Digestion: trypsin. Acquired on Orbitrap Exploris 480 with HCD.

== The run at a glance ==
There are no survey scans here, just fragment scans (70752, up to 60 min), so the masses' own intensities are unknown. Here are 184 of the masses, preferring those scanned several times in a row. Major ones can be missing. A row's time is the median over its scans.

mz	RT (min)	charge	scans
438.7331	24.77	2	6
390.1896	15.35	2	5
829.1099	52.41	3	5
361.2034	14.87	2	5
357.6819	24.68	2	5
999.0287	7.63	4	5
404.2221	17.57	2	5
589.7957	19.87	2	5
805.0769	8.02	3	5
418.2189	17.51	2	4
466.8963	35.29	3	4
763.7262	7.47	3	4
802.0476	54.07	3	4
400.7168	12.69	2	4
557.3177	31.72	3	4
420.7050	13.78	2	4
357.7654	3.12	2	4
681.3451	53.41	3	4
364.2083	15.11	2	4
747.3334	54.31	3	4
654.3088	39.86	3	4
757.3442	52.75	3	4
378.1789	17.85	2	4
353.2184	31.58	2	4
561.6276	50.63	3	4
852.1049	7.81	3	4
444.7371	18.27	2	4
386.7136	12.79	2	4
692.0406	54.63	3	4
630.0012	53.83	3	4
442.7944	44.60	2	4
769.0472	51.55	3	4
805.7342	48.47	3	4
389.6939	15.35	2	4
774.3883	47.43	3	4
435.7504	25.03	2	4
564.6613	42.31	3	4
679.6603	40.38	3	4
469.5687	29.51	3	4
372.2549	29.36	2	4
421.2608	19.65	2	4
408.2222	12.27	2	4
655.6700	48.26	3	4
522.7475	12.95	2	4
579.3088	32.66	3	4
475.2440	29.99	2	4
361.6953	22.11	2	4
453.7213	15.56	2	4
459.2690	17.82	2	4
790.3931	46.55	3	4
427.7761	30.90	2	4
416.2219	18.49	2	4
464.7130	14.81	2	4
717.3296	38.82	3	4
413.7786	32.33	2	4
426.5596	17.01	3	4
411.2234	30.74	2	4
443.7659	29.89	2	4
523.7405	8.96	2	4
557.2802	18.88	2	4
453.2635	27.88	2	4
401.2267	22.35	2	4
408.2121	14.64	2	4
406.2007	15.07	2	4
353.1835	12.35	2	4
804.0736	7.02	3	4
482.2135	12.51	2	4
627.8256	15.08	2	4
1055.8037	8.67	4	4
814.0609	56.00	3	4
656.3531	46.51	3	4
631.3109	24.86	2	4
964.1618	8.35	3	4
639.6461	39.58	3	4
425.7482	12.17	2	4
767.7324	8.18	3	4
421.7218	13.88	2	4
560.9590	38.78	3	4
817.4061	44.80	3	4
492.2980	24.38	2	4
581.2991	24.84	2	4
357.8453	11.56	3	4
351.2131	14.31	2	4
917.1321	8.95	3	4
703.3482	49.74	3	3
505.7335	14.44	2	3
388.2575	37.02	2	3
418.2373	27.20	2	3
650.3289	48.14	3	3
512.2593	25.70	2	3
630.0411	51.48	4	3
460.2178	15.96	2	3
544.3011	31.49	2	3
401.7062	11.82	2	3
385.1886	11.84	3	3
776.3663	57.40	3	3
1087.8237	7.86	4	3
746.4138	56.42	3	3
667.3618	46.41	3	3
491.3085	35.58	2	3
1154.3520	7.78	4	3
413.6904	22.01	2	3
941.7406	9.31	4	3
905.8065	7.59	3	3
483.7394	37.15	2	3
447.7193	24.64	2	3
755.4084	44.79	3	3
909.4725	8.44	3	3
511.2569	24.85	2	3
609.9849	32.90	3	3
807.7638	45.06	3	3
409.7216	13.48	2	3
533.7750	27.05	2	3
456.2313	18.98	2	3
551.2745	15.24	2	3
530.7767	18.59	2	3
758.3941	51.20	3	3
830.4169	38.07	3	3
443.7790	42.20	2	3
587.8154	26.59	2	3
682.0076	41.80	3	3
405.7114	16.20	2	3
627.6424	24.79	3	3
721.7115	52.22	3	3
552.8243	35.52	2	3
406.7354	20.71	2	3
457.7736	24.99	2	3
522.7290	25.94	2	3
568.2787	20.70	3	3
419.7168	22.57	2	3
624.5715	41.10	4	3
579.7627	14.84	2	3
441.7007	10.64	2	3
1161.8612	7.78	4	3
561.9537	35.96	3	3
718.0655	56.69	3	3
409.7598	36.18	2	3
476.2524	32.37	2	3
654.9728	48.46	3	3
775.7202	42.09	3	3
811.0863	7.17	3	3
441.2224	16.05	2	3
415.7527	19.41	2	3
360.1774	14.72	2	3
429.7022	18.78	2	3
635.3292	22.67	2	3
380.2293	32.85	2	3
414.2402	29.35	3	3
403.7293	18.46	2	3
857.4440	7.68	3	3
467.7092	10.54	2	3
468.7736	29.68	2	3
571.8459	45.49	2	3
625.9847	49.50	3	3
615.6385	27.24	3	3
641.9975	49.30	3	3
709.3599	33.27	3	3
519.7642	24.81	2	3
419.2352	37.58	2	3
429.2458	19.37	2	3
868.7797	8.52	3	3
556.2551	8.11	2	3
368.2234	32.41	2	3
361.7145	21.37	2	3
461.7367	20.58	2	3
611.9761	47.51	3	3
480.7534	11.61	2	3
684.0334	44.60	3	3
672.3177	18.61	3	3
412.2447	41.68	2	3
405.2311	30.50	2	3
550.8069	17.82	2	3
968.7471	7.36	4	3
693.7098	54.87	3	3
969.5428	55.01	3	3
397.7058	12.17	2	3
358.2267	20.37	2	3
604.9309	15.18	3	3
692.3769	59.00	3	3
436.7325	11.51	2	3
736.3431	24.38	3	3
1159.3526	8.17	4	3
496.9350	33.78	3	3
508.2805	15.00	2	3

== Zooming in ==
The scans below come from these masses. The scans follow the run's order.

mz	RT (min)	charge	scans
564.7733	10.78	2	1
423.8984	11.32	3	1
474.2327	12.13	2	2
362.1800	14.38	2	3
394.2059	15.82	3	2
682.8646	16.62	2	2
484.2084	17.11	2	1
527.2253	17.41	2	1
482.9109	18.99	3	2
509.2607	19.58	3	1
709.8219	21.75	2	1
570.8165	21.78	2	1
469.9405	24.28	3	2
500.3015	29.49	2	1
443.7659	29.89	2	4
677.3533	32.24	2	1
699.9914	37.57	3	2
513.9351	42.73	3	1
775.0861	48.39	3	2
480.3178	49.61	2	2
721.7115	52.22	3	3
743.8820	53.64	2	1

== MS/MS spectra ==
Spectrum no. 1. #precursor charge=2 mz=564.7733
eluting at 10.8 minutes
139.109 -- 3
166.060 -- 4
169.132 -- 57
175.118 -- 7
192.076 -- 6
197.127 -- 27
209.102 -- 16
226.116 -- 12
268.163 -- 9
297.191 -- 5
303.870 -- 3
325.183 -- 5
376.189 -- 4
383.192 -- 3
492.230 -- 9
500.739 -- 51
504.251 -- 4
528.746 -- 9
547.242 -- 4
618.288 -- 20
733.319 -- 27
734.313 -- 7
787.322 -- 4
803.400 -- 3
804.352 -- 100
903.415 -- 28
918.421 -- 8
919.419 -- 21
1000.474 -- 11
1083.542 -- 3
Top candidate: GAPVADNQNSR
Est. probability: 99%
Other contenders: none
Ion assignments:
- 169.132: int. PV-CO
- 175.118: y1
- 197.127: int. PV
- 226.116: b3
- 268.163: int. APV
- 297.191: a4
- 325.183: b4
- 376.189: y3
- 383.192: int. PVAD
- 492.230: y9-NH3(2+)
- 500.739: y9(2+)
- 504.251: y4
- 618.288: y5
- 733.319: y6
- 787.322: y7-NH3
- 804.352: y7
- 903.415: y8
- 1000.474: y9

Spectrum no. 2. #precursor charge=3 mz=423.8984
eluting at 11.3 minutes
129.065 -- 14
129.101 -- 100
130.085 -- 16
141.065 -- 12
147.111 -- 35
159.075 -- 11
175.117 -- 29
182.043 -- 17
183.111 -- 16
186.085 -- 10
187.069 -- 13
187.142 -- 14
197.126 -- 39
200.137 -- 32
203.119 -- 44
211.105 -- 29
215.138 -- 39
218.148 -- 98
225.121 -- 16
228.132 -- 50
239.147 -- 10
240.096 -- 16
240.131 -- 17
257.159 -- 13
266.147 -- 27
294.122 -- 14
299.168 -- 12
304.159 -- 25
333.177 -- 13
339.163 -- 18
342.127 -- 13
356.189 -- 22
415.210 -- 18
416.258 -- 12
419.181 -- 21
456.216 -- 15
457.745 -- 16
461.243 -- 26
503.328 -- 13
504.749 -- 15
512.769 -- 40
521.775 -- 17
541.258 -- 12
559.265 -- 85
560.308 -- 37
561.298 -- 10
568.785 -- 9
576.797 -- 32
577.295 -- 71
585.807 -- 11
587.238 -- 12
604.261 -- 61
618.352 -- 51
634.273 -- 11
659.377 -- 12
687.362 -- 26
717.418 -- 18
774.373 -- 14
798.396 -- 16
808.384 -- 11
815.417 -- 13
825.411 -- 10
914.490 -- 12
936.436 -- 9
Top candidate: VQQVQKPEDAK
Est. probability: 99%
Other contenders: none
Ion assignments:
- 129.101: y1-H2O
- 130.085: y1-NH3
- 147.111: y1
- 159.075: int. DA-CO
- 187.069: int. DA
- 200.137: a2
- 211.105: b2-NH3
- 218.148: y2
- 228.132: b2
- 257.159: int. QK
- 333.177: y3
- 339.163: b3-NH3
- 342.127: int. PED
- 356.189: b3
- 457.745: y8(2+)
- 512.769: y9-H2O(2+)
- 521.775: y9(2+)
- 541.258: y5-H2O
- 559.265: y5
- 576.797: y10-H2O(2+)
- 577.295: y10-NH3(2+)
- 585.807: y10(2+)
- 687.362: y6
- 798.396: y7-NH3
- 815.417: y7
- 914.490: y8

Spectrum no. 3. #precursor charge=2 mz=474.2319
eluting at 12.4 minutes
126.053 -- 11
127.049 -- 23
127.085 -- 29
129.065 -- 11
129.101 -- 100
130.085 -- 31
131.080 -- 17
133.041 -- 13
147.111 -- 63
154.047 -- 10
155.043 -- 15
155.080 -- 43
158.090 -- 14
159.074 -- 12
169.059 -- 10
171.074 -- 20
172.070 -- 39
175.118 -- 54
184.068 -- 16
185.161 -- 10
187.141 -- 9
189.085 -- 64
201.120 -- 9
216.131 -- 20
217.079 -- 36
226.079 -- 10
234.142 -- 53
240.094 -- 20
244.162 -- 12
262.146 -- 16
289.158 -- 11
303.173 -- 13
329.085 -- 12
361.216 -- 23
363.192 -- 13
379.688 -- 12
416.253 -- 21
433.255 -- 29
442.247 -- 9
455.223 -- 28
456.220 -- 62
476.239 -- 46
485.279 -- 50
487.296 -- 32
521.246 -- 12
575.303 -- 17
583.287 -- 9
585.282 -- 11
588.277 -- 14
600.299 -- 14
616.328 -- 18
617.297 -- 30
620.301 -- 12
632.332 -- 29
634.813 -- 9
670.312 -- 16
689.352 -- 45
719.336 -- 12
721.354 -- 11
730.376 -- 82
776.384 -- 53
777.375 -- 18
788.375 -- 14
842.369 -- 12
Top candidate: GNSGGVDVSR
Est. probability: 99%
Other contenders: none
Ion assignments:
- 155.043: b2-NH3
- 158.090: y1-NH3
- 172.070: b2
- 175.118: y1
- 262.146: y2
- 361.216: y3
- 379.688: y8-H2O(2+)
- 476.239: y4
- 575.303: y5
- 632.332: y6
- 689.352: y7
- 776.384: y8

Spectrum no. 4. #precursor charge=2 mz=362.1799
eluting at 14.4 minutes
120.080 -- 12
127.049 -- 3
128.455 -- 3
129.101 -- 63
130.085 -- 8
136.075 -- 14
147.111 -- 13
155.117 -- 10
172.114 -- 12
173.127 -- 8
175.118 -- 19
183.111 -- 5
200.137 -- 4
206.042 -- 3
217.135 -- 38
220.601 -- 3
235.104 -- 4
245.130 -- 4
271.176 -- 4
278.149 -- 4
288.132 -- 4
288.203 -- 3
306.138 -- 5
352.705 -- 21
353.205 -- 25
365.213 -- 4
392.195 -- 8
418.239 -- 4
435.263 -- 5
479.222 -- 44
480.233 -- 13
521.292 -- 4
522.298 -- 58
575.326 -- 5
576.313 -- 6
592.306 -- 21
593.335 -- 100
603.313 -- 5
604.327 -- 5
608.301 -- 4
Top candidate: MLSGGMK
Est. probability: 98%
Other contenders: none
Ion assignments:
- 129.101: y1-H2O
- 130.085: y1-NH3
- 147.111: y1
- 217.135: a2
- 245.130: b2
- 278.149: y2
- 392.195: y4
- 479.222: y5
- 592.306: y6

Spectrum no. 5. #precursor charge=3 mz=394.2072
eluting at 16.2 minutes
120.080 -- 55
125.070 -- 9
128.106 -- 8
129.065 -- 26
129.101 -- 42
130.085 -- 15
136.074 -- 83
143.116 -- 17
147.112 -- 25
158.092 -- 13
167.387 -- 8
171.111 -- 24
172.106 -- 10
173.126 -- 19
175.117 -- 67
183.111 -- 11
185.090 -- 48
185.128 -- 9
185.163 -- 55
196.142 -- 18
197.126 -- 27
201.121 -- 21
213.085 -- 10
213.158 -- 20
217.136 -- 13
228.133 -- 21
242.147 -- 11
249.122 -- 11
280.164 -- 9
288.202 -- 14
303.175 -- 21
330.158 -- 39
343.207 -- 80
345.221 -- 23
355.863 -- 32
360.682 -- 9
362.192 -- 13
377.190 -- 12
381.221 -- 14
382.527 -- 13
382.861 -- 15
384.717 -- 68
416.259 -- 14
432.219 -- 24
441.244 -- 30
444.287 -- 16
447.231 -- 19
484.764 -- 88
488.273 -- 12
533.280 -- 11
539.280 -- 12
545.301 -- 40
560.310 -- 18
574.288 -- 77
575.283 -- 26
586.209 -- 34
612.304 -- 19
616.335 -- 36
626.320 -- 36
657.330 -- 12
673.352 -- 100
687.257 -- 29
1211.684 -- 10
Top candidate: DPSLRPGDPAR
Est. probability: 99%
Other contenders: none
Ion assignments:
- 158.092: y1-NH3
- 172.106: y3(2+)
- 175.117: y1
- 185.090: a2
- 213.085: b2
- 249.122: y5-H2O(2+)
- 343.207: y3
- 355.863: y10(3+)
- 362.192: b7(2+)
- 441.244: y8(2+)
- 484.764: y9(2+)
- 533.280: y10(2+)
- 612.304: y6

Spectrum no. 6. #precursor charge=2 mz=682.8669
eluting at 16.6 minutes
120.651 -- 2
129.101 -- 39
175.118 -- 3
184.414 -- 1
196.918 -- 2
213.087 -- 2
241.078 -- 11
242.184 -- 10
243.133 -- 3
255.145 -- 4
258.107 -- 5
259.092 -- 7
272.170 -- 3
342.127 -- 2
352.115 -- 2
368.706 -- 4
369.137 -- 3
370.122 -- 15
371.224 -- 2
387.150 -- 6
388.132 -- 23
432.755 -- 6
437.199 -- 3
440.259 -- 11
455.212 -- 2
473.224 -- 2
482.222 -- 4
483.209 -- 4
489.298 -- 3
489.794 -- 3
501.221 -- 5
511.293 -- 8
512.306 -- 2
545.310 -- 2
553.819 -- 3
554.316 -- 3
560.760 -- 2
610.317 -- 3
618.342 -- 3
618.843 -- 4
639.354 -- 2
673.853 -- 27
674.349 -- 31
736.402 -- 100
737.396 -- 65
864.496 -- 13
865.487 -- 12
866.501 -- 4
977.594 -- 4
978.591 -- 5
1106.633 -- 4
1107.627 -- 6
Top candidate: QEELKPQAPAPR via the M+1 peak
Est. probability: 90%
Other contenders: none
Ion assignments:
- 175.118: y1
- 241.078: b2-NH3
- 242.184: int. LK
- 243.133: int. EL
- 255.145: y2-NH3
- 258.107: b2
- 259.092: int. EE
- 272.170: y2
- 368.706: y7(2+)
- 369.137: b3-H2O
- 370.122: b3-NH3
- 371.224: int. ELK
- 387.150: b3
- 432.755: y8(2+)
- 440.259: y4
- 482.222: b4-H2O
- 483.209: b4-NH3
- 489.298: y9(2+)
- 511.293: y5
- 545.310: y10-NH3(2+)
- 553.819: y10(2+)
- 554.316: y10(2+) isotope
- 610.317: b5-H2O
- 618.342: y11(2+)
- 618.843: y11(2+) isotope
- 639.354: y6
- 673.853: prec-NH3(2+)
- 674.349: prec-NH3(2+) isotope
- 736.402: y7
- 864.496: y8
- 977.594: y9
- 978.591: y9 isotope
- 1106.633: y10
- 1107.627: y10 isotope

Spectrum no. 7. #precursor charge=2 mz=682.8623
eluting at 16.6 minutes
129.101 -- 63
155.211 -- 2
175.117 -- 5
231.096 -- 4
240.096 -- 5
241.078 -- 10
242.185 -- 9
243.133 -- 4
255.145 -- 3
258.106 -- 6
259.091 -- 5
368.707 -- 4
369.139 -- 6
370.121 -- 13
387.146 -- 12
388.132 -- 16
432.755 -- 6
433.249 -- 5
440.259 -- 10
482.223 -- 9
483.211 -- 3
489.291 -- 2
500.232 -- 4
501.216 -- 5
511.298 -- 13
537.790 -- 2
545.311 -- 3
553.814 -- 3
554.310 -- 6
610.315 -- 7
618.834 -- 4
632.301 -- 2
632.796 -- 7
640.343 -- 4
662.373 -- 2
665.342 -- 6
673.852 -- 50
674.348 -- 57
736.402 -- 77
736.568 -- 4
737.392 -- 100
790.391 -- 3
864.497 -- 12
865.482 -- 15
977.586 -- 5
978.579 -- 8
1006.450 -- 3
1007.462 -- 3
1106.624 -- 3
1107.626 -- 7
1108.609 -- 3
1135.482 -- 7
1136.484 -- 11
Top candidate: QEELKPQ[+0.9840]APAPR
Est. probability: 95%
Other contenders: none
Ion assignments:
- 175.117: y1
- 231.096: int. EE-CO
- 240.096: b2-H2O
- 241.078: b2-NH3
- 242.185: int. LK
- 243.133: int. EL
- 255.145: y2-NH3
- 258.106: b2
- 259.091: int. EE
- 369.139: b3-H2O
- 370.121: b3-NH3
- 387.146: b3
- 433.249: y8(2+)
- 440.259: y4
- 482.223: b4-H2O
- 483.211: b4-NH3
- 500.232: b4
- 511.298: y5
- 545.311: y10-H2O(2+)
- 554.310: y10(2+)
- 610.315: b5-H2O
- 618.834: y11(2+)
- 640.343: y6
- 673.852: prec-H2O(2+)
- 674.348: prec-NH3(2+)
- 737.392: y7
- 865.482: y8
- 978.579: y9
- 1107.626: y10

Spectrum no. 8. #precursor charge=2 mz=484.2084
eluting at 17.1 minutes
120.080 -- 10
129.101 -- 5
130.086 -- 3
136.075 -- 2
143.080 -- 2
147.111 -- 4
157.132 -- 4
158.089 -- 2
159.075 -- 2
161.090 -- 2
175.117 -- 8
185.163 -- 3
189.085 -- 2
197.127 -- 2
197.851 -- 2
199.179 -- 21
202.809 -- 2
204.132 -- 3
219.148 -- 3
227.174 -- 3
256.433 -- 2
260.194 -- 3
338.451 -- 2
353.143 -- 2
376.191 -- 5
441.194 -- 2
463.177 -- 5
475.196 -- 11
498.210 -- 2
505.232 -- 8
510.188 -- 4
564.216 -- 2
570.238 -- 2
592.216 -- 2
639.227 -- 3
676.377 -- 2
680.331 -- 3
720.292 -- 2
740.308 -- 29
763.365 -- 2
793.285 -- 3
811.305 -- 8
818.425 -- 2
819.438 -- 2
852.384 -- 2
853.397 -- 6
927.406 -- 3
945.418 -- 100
Top candidate: none found

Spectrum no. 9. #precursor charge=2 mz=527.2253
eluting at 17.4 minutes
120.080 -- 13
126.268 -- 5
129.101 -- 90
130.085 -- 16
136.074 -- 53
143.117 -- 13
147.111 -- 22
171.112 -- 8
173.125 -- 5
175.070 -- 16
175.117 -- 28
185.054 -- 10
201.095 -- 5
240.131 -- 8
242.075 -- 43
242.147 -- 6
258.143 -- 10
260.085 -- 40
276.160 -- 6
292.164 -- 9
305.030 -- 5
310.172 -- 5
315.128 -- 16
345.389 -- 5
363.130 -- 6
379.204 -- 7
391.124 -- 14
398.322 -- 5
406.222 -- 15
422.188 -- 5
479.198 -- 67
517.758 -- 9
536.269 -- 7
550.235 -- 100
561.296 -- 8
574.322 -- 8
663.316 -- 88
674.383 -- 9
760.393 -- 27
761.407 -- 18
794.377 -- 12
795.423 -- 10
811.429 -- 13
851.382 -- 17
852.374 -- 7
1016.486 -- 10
Top candidate: DSGMLAGSC[+57.0215]R
Est. probability: 99%
Other contenders: none
Ion assignments:
- 175.070: a2
- 175.117: y1
- 185.054: b2-H2O
- 242.075: b3-H2O
- 242.147: int. LAG
- 260.085: b3
- 363.130: a4
- 391.124: b4
- 479.198: y4
- 550.235: y5
- 663.316: y6
- 851.382: y8

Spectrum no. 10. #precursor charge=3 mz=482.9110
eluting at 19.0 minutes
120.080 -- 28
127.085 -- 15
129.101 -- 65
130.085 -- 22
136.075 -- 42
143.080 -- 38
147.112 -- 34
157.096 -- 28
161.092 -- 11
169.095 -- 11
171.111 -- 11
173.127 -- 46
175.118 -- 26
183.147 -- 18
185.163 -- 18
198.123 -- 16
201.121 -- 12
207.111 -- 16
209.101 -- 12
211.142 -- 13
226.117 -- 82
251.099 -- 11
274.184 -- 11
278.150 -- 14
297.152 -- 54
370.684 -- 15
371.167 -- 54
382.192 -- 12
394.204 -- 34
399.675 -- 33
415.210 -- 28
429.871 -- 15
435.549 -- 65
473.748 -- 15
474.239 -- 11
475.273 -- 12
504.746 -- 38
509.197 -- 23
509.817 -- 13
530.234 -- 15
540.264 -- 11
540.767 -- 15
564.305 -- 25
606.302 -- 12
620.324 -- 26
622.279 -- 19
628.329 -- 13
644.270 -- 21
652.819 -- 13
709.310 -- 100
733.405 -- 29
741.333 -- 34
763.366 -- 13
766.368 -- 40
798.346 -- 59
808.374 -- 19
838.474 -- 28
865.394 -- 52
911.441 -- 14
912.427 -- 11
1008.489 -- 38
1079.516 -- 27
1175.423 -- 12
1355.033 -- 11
Top candidate: AAPQAPLGPNDHMK
Est. probability: 99%
Other contenders: none
Ion assignments:
- 129.101: y1-H2O
- 130.085: y1-NH3
- 143.080: b2
- 147.112: y1
- 278.150: y2
- 297.152: int. APQ
- 371.167: y6(2+)
- 394.204: int. PQAP
- 399.675: y7(2+)
- 415.210: y3
- 435.549: y12(3+)
- 504.746: y9(2+)
- 530.234: y4
- 540.264: y10(2+)
- 540.767: y10(2+) isotope
- 564.305: int. PQAPLG
- 644.270: y5
- 652.819: y12(2+)
- 741.333: y6
- 798.346: y7
- 911.441: y8
- 1008.489: y9
- 1079.516: y10

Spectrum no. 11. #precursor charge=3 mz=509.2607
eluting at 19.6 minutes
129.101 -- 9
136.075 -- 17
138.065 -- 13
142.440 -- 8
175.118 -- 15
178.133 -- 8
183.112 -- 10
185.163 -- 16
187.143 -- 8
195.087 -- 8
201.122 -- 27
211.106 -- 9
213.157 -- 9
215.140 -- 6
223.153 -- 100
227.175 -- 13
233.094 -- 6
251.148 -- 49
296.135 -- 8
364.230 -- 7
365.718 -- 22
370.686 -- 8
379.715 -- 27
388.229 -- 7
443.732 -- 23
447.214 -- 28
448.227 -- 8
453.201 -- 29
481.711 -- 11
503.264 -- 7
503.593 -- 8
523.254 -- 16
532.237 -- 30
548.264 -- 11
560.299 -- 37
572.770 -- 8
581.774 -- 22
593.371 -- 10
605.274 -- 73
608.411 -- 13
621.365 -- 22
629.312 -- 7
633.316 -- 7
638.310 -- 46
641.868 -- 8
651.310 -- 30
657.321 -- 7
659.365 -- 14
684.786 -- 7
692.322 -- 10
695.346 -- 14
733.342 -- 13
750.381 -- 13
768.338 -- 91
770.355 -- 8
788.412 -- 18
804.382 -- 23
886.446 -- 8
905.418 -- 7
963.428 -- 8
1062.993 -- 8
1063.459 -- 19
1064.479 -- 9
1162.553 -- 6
Top candidate: HILVTGHYGC[+57.0215]GGVR
Est. probability: 99%
Other contenders: none
Ion assignments:
- 136.075: Y immonium
- 175.118: y1
- 183.112: int. VT-H2O
- 185.163: int. LV-CO
- 195.087: int. GH
- 201.122: int. VT
- 213.157: int. LV
- 223.153: a2
- 227.175: int. IL
- 251.148: b2
- 364.230: b3
- 379.715: b7(2+)
- 388.229: y4
- 453.201: y8(2+)
- 481.711: y9(2+)
- 503.264: prec-H2O(3+)
- 532.237: y10(2+)
- 548.264: y5
- 572.770: y11-H2O(2+)
- 581.774: y11(2+)
- 593.371: a6
- 605.274: y6
- 621.365: b6
- 629.312: y12-H2O(2+)
- 638.310: y12(2+)
- 768.338: y7
- 1063.459: y10
- 1162.553: y11

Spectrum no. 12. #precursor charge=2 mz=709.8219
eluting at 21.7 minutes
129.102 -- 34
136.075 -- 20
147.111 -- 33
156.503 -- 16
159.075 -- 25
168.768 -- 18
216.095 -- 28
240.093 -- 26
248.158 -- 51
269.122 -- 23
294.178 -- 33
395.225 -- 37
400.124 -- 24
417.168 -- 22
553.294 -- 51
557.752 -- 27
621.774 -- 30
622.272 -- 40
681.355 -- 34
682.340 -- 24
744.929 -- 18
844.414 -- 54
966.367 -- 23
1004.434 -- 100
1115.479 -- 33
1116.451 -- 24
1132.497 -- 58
Top candidate: ASQQC[+57.0215]YQSAFTK
Est. probability: 99%
Other contenders: none
Ion assignments:
- 129.102: y1-H2O
- 136.075: Y immonium
- 147.111: y1
- 159.075: b2
- 216.095: int. SQ
- 248.158: y2
- 269.122: b3-H2O
- 395.225: y3
- 553.294: y5
- 557.752: y9-H2O(2+)
- 621.774: y10-H2O(2+)
- 622.272: y10-NH3(2+)
- 681.355: y6
- 844.414: y7
- 1004.434: y8
- 1115.479: y9-NH3
- 1132.497: y9

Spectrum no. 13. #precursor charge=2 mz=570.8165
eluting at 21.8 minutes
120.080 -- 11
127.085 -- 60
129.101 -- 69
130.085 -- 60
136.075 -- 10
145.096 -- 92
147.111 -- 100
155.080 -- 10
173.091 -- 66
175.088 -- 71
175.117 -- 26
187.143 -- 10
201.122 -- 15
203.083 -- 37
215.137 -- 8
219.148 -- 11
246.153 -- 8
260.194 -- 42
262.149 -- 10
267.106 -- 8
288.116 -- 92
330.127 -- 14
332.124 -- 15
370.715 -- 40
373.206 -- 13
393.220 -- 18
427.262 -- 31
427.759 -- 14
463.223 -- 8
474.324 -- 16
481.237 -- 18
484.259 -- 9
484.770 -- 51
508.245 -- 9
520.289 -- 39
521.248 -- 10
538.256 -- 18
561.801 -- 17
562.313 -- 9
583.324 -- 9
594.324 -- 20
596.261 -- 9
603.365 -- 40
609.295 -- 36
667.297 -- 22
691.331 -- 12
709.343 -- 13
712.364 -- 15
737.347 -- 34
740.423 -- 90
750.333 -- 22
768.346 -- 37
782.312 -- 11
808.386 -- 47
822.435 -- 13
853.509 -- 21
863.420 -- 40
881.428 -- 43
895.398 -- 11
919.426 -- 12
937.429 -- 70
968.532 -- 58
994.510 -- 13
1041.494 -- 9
Top candidate: TADIHETIIK
Est. probability: 99%
Other contenders: none
Ion assignments:
- 129.101: y1-H2O
- 130.085: y1-NH3
- 145.096: a2
- 147.111: y1
- 155.080: b2-H2O
- 173.091: b2
- 187.143: int. TI-CO
- 215.137: int. TI
- 260.194: y2
- 267.106: int. HE
- 288.116: b3
- 370.715: y6(2+)
- 474.324: y4
- 481.237: int. IHET
- 484.770: y8(2+)
- 520.289: y9(2+)
- 538.256: b5
- 561.801: prec-H2O(2+)
- 603.365: y5
- 667.297: b6
- 740.423: y6
- 750.333: b7-H2O
- 768.346: b7
- 853.509: y7
- 863.420: b8-H2O
- 881.428: b8
- 968.532: y8
- 994.510: b9

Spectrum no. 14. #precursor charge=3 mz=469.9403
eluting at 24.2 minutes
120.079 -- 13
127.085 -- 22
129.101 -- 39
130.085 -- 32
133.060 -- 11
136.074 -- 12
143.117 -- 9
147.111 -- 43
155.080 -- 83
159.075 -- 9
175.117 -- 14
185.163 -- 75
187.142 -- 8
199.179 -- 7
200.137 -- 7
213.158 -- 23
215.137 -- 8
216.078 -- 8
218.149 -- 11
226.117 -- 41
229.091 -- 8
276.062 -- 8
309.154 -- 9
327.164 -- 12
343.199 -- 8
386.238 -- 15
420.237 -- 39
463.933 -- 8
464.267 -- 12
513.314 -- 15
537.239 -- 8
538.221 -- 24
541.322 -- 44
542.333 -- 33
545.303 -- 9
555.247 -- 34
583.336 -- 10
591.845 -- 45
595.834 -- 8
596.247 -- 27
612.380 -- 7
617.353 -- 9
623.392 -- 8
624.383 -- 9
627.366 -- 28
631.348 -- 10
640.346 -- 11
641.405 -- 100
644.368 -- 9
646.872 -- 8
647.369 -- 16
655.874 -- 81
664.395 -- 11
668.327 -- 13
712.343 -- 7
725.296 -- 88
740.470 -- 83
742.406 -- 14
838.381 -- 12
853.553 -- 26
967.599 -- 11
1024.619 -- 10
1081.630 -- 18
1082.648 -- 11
Top candidate: PGATGGNLVVRPAAK
Est. probability: 99%
Other contenders: none
Ion assignments:
- 127.085: a2
- 129.101: y1-H2O
- 130.085: y1-NH3
- 147.111: y1
- 155.080: b2
- 159.075: int. TG
- 185.163: int. LV-CO
- 200.137: y2-H2O
- 213.158: int. LV
- 218.149: y2
- 226.117: b3
- 229.091: int. GGN
- 309.154: b4-H2O
- 327.164: b4
- 386.238: y4
- 463.933: prec-H2O(3+)
- 464.267: prec-NH3(3+)
- 537.239: b7-H2O
- 538.221: b7-NH3
- 541.322: y11(2+)
- 542.333: y5
- 555.247: b7
- 583.336: y12-NH3(2+)
- 591.845: y12(2+)
- 595.834: b13(2+)
- 624.383: y6-NH3
- 627.366: y13(2+)
- 631.348: b14(2+)
- 641.405: y6
- 646.872: y14-H2O(2+)
- 647.369: y14-NH3(2+)
- 655.874: y14(2+)
- 668.327: b8
- 740.470: y7
- 853.553: y8
- 967.599: y9
- 1024.619: y10
- 1081.630: y11

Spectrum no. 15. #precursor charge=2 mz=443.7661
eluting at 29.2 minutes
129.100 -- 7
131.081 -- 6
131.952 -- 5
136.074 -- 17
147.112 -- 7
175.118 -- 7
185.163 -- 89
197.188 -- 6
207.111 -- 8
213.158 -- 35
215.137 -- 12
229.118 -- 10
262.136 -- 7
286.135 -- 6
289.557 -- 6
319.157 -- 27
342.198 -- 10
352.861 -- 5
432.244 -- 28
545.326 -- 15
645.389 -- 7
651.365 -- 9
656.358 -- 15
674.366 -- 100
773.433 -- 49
Top candidate: IVEILGDK
Est. probability: 99%
Other contenders: none
Ion assignments:
- 129.100: y1-H2O
- 147.112: y1
- 185.163: a2
- 213.158: b2
- 229.118: int. VE
- 262.136: y2
- 286.135: int. LGD
- 319.157: y3
- 342.198: b3
- 432.244: y4
- 545.326: y5
- 656.358: y6-H2O
- 674.366: y6
- 773.433: y7

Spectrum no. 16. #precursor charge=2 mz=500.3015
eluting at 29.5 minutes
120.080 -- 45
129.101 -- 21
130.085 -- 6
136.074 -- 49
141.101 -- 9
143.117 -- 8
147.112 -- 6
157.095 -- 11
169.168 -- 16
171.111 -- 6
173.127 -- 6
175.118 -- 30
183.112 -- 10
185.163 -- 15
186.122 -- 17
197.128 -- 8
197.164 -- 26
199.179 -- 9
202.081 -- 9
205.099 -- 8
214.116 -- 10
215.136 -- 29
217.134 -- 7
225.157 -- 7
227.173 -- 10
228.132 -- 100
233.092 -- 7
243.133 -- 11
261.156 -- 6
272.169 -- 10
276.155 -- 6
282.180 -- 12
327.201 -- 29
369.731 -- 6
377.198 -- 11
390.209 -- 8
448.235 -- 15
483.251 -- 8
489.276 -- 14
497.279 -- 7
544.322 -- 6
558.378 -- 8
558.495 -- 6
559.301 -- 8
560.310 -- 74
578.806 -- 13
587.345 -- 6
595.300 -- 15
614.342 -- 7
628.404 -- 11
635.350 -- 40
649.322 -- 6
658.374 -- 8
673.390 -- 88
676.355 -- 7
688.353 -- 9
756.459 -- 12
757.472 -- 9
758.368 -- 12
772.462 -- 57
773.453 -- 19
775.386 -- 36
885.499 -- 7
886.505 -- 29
Top candidate: INVLAVNTR
Est. probability: 99%
Other contenders: none
Ion assignments:
- 175.118: y1
- 228.132: b2
- 327.201: b3
- 390.209: y3
- 489.276: y4
- 560.310: y5
- 673.390: y6
- 772.462: y7
- 886.505: y8

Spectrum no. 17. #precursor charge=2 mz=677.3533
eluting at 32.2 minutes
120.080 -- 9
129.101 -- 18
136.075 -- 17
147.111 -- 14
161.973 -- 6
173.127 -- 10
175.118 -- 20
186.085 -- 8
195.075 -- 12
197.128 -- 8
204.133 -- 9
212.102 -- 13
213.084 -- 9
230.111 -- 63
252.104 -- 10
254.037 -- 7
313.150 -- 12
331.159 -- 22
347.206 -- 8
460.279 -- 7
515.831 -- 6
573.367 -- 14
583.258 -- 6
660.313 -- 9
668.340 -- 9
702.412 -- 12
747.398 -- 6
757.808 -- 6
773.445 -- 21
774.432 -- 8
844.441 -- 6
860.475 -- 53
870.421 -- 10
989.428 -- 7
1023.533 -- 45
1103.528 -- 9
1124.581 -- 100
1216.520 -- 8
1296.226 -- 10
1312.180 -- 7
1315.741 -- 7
Top candidate: TQTYSAELLATR
Est. probability: 99%
Other contenders: none
Ion assignments:
- 136.075: Y immonium
- 175.118: y1
- 212.102: b2-H2O
- 213.084: b2-NH3
- 230.111: b2
- 313.150: b3-H2O
- 331.159: b3
- 347.206: y3
- 460.279: y4
- 573.367: y5
- 668.340: prec-H2O(2+)
- 702.412: y6
- 773.445: y7
- 860.475: y8
- 1023.533: y9
- 1124.581: y10

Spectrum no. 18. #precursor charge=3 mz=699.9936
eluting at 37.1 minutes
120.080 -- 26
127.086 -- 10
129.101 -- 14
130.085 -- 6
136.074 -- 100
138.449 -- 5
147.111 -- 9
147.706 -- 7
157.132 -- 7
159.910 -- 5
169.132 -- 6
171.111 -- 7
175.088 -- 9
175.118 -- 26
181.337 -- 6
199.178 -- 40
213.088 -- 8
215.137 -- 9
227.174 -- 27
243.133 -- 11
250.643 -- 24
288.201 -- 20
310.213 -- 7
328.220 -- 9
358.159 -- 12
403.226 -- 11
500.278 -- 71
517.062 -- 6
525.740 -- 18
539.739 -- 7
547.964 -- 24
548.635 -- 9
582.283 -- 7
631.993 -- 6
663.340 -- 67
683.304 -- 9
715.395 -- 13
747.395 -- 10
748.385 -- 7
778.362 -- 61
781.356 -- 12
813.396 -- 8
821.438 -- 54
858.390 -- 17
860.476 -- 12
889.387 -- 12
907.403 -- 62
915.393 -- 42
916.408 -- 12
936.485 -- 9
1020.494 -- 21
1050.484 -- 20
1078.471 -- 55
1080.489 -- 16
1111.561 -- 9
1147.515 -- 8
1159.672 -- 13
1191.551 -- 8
Top candidate: AMQIHGGYGYLEDYPVER
Est. probability: 90%
Other contenders: none
Ion assignments:
- 136.074: Y immonium
- 175.088: a2
- 175.118: y1
- 215.137: int. LE-CO
- 243.133: int. LE
- 250.643: y4(2+)
- 358.159: int. LED
- 403.226: y3
- 500.278: y4
- 539.739: b10(2+)
- 663.340: y5
- 778.362: y6
- 858.390: b8
- 889.387: b16-NH3(2+)
- 907.403: y7
- 915.393: b9
- 1020.494: y8
- 1078.471: b10
- 1191.551: b11

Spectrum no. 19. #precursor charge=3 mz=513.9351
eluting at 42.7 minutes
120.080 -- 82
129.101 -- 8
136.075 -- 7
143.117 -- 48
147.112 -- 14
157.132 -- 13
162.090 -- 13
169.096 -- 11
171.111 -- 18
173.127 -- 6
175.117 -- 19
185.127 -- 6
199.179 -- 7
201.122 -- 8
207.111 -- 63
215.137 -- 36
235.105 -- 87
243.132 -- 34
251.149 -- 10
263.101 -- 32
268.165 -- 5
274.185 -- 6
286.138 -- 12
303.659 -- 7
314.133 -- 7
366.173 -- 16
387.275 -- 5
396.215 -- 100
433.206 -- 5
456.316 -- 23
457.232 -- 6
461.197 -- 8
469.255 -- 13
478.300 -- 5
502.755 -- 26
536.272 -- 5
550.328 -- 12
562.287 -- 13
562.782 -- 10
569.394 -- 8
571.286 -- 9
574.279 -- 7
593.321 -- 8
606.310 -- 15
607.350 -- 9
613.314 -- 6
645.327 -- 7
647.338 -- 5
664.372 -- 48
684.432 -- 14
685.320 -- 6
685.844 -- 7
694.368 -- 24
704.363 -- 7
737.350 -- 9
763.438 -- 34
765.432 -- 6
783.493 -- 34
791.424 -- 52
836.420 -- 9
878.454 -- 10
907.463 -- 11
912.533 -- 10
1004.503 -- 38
Top candidate: GLDLHPAVMHFFR
Est. probability: 99%
Other contenders: none
Ion assignments:
- 120.080: F immonium
- 143.117: a2
- 171.111: b2
- 175.117: y1
- 268.165: int. PAV
- 286.138: b3
- 303.659: y4(2+)
- 366.173: int. DLH
- 457.232: y11(3+)
- 469.255: y3
- 502.755: y8(2+)
- 536.272: b5
- 562.782: y9-NH3(2+)
- 571.286: y9(2+)
- 606.310: y4
- 704.363: b7
- 737.350: y5
- 836.420: y6
- 907.463: y7
- 1004.503: y8

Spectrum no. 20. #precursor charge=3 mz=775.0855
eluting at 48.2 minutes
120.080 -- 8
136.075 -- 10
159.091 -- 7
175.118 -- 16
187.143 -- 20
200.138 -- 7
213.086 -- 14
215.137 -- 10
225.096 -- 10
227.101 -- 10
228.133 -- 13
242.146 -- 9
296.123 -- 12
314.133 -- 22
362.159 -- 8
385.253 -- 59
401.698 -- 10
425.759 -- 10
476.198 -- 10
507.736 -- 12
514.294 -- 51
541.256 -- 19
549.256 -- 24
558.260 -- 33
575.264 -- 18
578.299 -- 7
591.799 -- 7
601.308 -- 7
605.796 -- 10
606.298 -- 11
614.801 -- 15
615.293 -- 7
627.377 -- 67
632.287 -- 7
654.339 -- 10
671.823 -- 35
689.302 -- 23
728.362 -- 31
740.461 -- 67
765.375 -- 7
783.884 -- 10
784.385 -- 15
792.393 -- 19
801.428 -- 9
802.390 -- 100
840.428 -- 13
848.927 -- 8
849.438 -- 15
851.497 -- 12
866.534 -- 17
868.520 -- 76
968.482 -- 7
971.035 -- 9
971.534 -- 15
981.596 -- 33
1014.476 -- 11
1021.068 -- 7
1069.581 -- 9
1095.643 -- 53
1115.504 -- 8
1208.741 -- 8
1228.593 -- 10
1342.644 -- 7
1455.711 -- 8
Top candidate: SHHNVGGLPDTLNLQLLEPLR
Est. probability: 99%
Other contenders: none
Ion assignments:
- 175.118: y1
- 187.143: int. TL-CO
- 200.138: int. LN-CO
- 213.086: int. PD
- 215.137: int. TL
- 225.096: b2
- 227.101: int. EP
- 228.133: int. LN
- 242.146: int. LQ
- 296.123: int. PDT-H2O
- 314.133: int. PDT
- 362.159: b3
- 385.253: y3
- 401.698: b8(2+)
- 425.759: y7-H2O(2+)
- 476.198: b4
- 507.736: b10(2+)
- 514.294: y4
- 541.256: int. PDTLN
- 549.256: b11-H2O(2+)
- 558.260: b11(2+)
- 575.264: b5
- 605.796: b12-H2O(2+)
- 606.298: b12-NH3(2+)
- 614.801: b12(2+)
- 627.377: y5
- 632.287: b6
- 654.339: int. PDTLNL
- 671.823: b13(2+)
- 689.302: b7
- 728.362: b14(2+)
- 740.461: y6
- 783.884: b15-NH3(2+)
- 784.385: b8-H2O
- 792.393: b15(2+)
- 802.390: b8
- 840.428: b16-NH3(2+)
- 848.927: b16(2+)
- 851.497: y7-NH3
- 868.520: y7
- 981.596: y8
- 1014.476: b10
- 1095.643: y9
- 1115.504: b11
- 1208.741: y10
- 1228.593: b12
- 1342.644: b13
- 1455.711: b14

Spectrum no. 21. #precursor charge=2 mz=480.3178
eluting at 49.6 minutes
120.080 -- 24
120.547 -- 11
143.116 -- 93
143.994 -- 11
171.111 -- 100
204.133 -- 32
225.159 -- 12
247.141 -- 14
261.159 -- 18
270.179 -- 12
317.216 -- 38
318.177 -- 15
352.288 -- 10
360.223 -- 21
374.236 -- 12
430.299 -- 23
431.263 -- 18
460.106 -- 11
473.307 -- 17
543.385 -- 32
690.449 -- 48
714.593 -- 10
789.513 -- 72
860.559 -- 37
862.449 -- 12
Top candidate: VAVFLILGK
Est. probability: 99%
Other contenders: none
Ion assignments:
- 120.080: F immonium
- 143.116: a2
- 171.111: b2
- 204.133: y2
- 247.141: int. VF
- 261.159: int. FL
- 270.179: b3
- 317.216: y3
- 318.177: int. AVF
- 360.223: int. VFL
- 430.299: y4
- 431.263: int. AVFL
- 473.307: int. VFLI
- 543.385: y5
- 690.449: y6
- 789.513: y7
- 860.559: y8

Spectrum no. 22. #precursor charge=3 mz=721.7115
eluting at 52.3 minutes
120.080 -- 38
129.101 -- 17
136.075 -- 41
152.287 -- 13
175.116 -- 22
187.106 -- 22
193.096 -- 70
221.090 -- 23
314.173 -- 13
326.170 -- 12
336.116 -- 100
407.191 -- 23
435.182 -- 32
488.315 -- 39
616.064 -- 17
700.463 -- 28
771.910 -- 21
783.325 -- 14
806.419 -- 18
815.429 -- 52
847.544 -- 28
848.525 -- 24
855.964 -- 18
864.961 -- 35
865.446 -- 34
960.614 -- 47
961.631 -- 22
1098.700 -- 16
Top candidate: GYDVVSGGTDN[+0.9840]HLFLVSLIR
Est. probability: 85%
Other contenders: none
Ion assignments:
- 120.080: F immonium
- 136.075: Y immonium
- 175.116: y1
- 187.106: int. VS
- 193.096: a2
- 221.090: b2
- 336.116: b3
- 407.191: a4
- 435.182: b4
- 488.315: y4
- 700.463: y6
- 771.910: y14(2+)
- 806.419: y15-H2O(2+)
- 815.429: y15(2+)
- 855.964: y16-H2O(2+)
- 864.961: y16(2+)
- 960.614: y8

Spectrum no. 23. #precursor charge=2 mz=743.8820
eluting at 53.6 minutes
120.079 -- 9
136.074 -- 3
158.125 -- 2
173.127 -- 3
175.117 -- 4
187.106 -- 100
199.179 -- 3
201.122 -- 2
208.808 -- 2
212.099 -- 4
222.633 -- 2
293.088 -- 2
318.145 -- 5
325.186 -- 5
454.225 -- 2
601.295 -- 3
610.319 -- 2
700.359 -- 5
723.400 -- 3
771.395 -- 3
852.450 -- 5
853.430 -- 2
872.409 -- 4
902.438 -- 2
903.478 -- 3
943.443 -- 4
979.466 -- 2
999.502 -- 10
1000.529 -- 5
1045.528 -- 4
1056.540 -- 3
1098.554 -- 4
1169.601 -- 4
Top candidate: no peptide assigned

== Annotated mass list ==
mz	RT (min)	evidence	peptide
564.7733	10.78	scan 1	GAPVADNQNSR
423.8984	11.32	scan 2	VQQVQKPEDAK
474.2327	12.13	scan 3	GNSGGVDVSR
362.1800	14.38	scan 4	MLSGGMK
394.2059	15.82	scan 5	DPSLRPGDPAR
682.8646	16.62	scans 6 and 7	QEELKPQ[+0.9840]APAPR
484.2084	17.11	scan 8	unlabelled
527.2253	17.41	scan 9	DSGMLAGSC[+57.0215]R
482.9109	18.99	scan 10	AAPQAPLGPNDHMK
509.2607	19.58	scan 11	HILVTGHYGC[+57.0215]GGVR
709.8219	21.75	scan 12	ASQQC[+57.0215]YQSAFTK
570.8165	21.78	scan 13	TADIHETIIK
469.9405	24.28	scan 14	PGATGGNLVVRPAAK
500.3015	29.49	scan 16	INVLAVNTR
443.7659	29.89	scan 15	IVEILGDK
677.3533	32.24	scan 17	TQTYSAELLATR
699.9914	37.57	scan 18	AMQIHGGYGYLEDYPVER
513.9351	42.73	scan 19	GLDLHPAVMHFFR
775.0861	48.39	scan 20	SHHNVGGLPDTLNLQLLEPLR
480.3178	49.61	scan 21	VAVFLILGK
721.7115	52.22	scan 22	GYDVVSGGTDN[+0.9840]HLFLVSLIR
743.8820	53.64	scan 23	unlabelled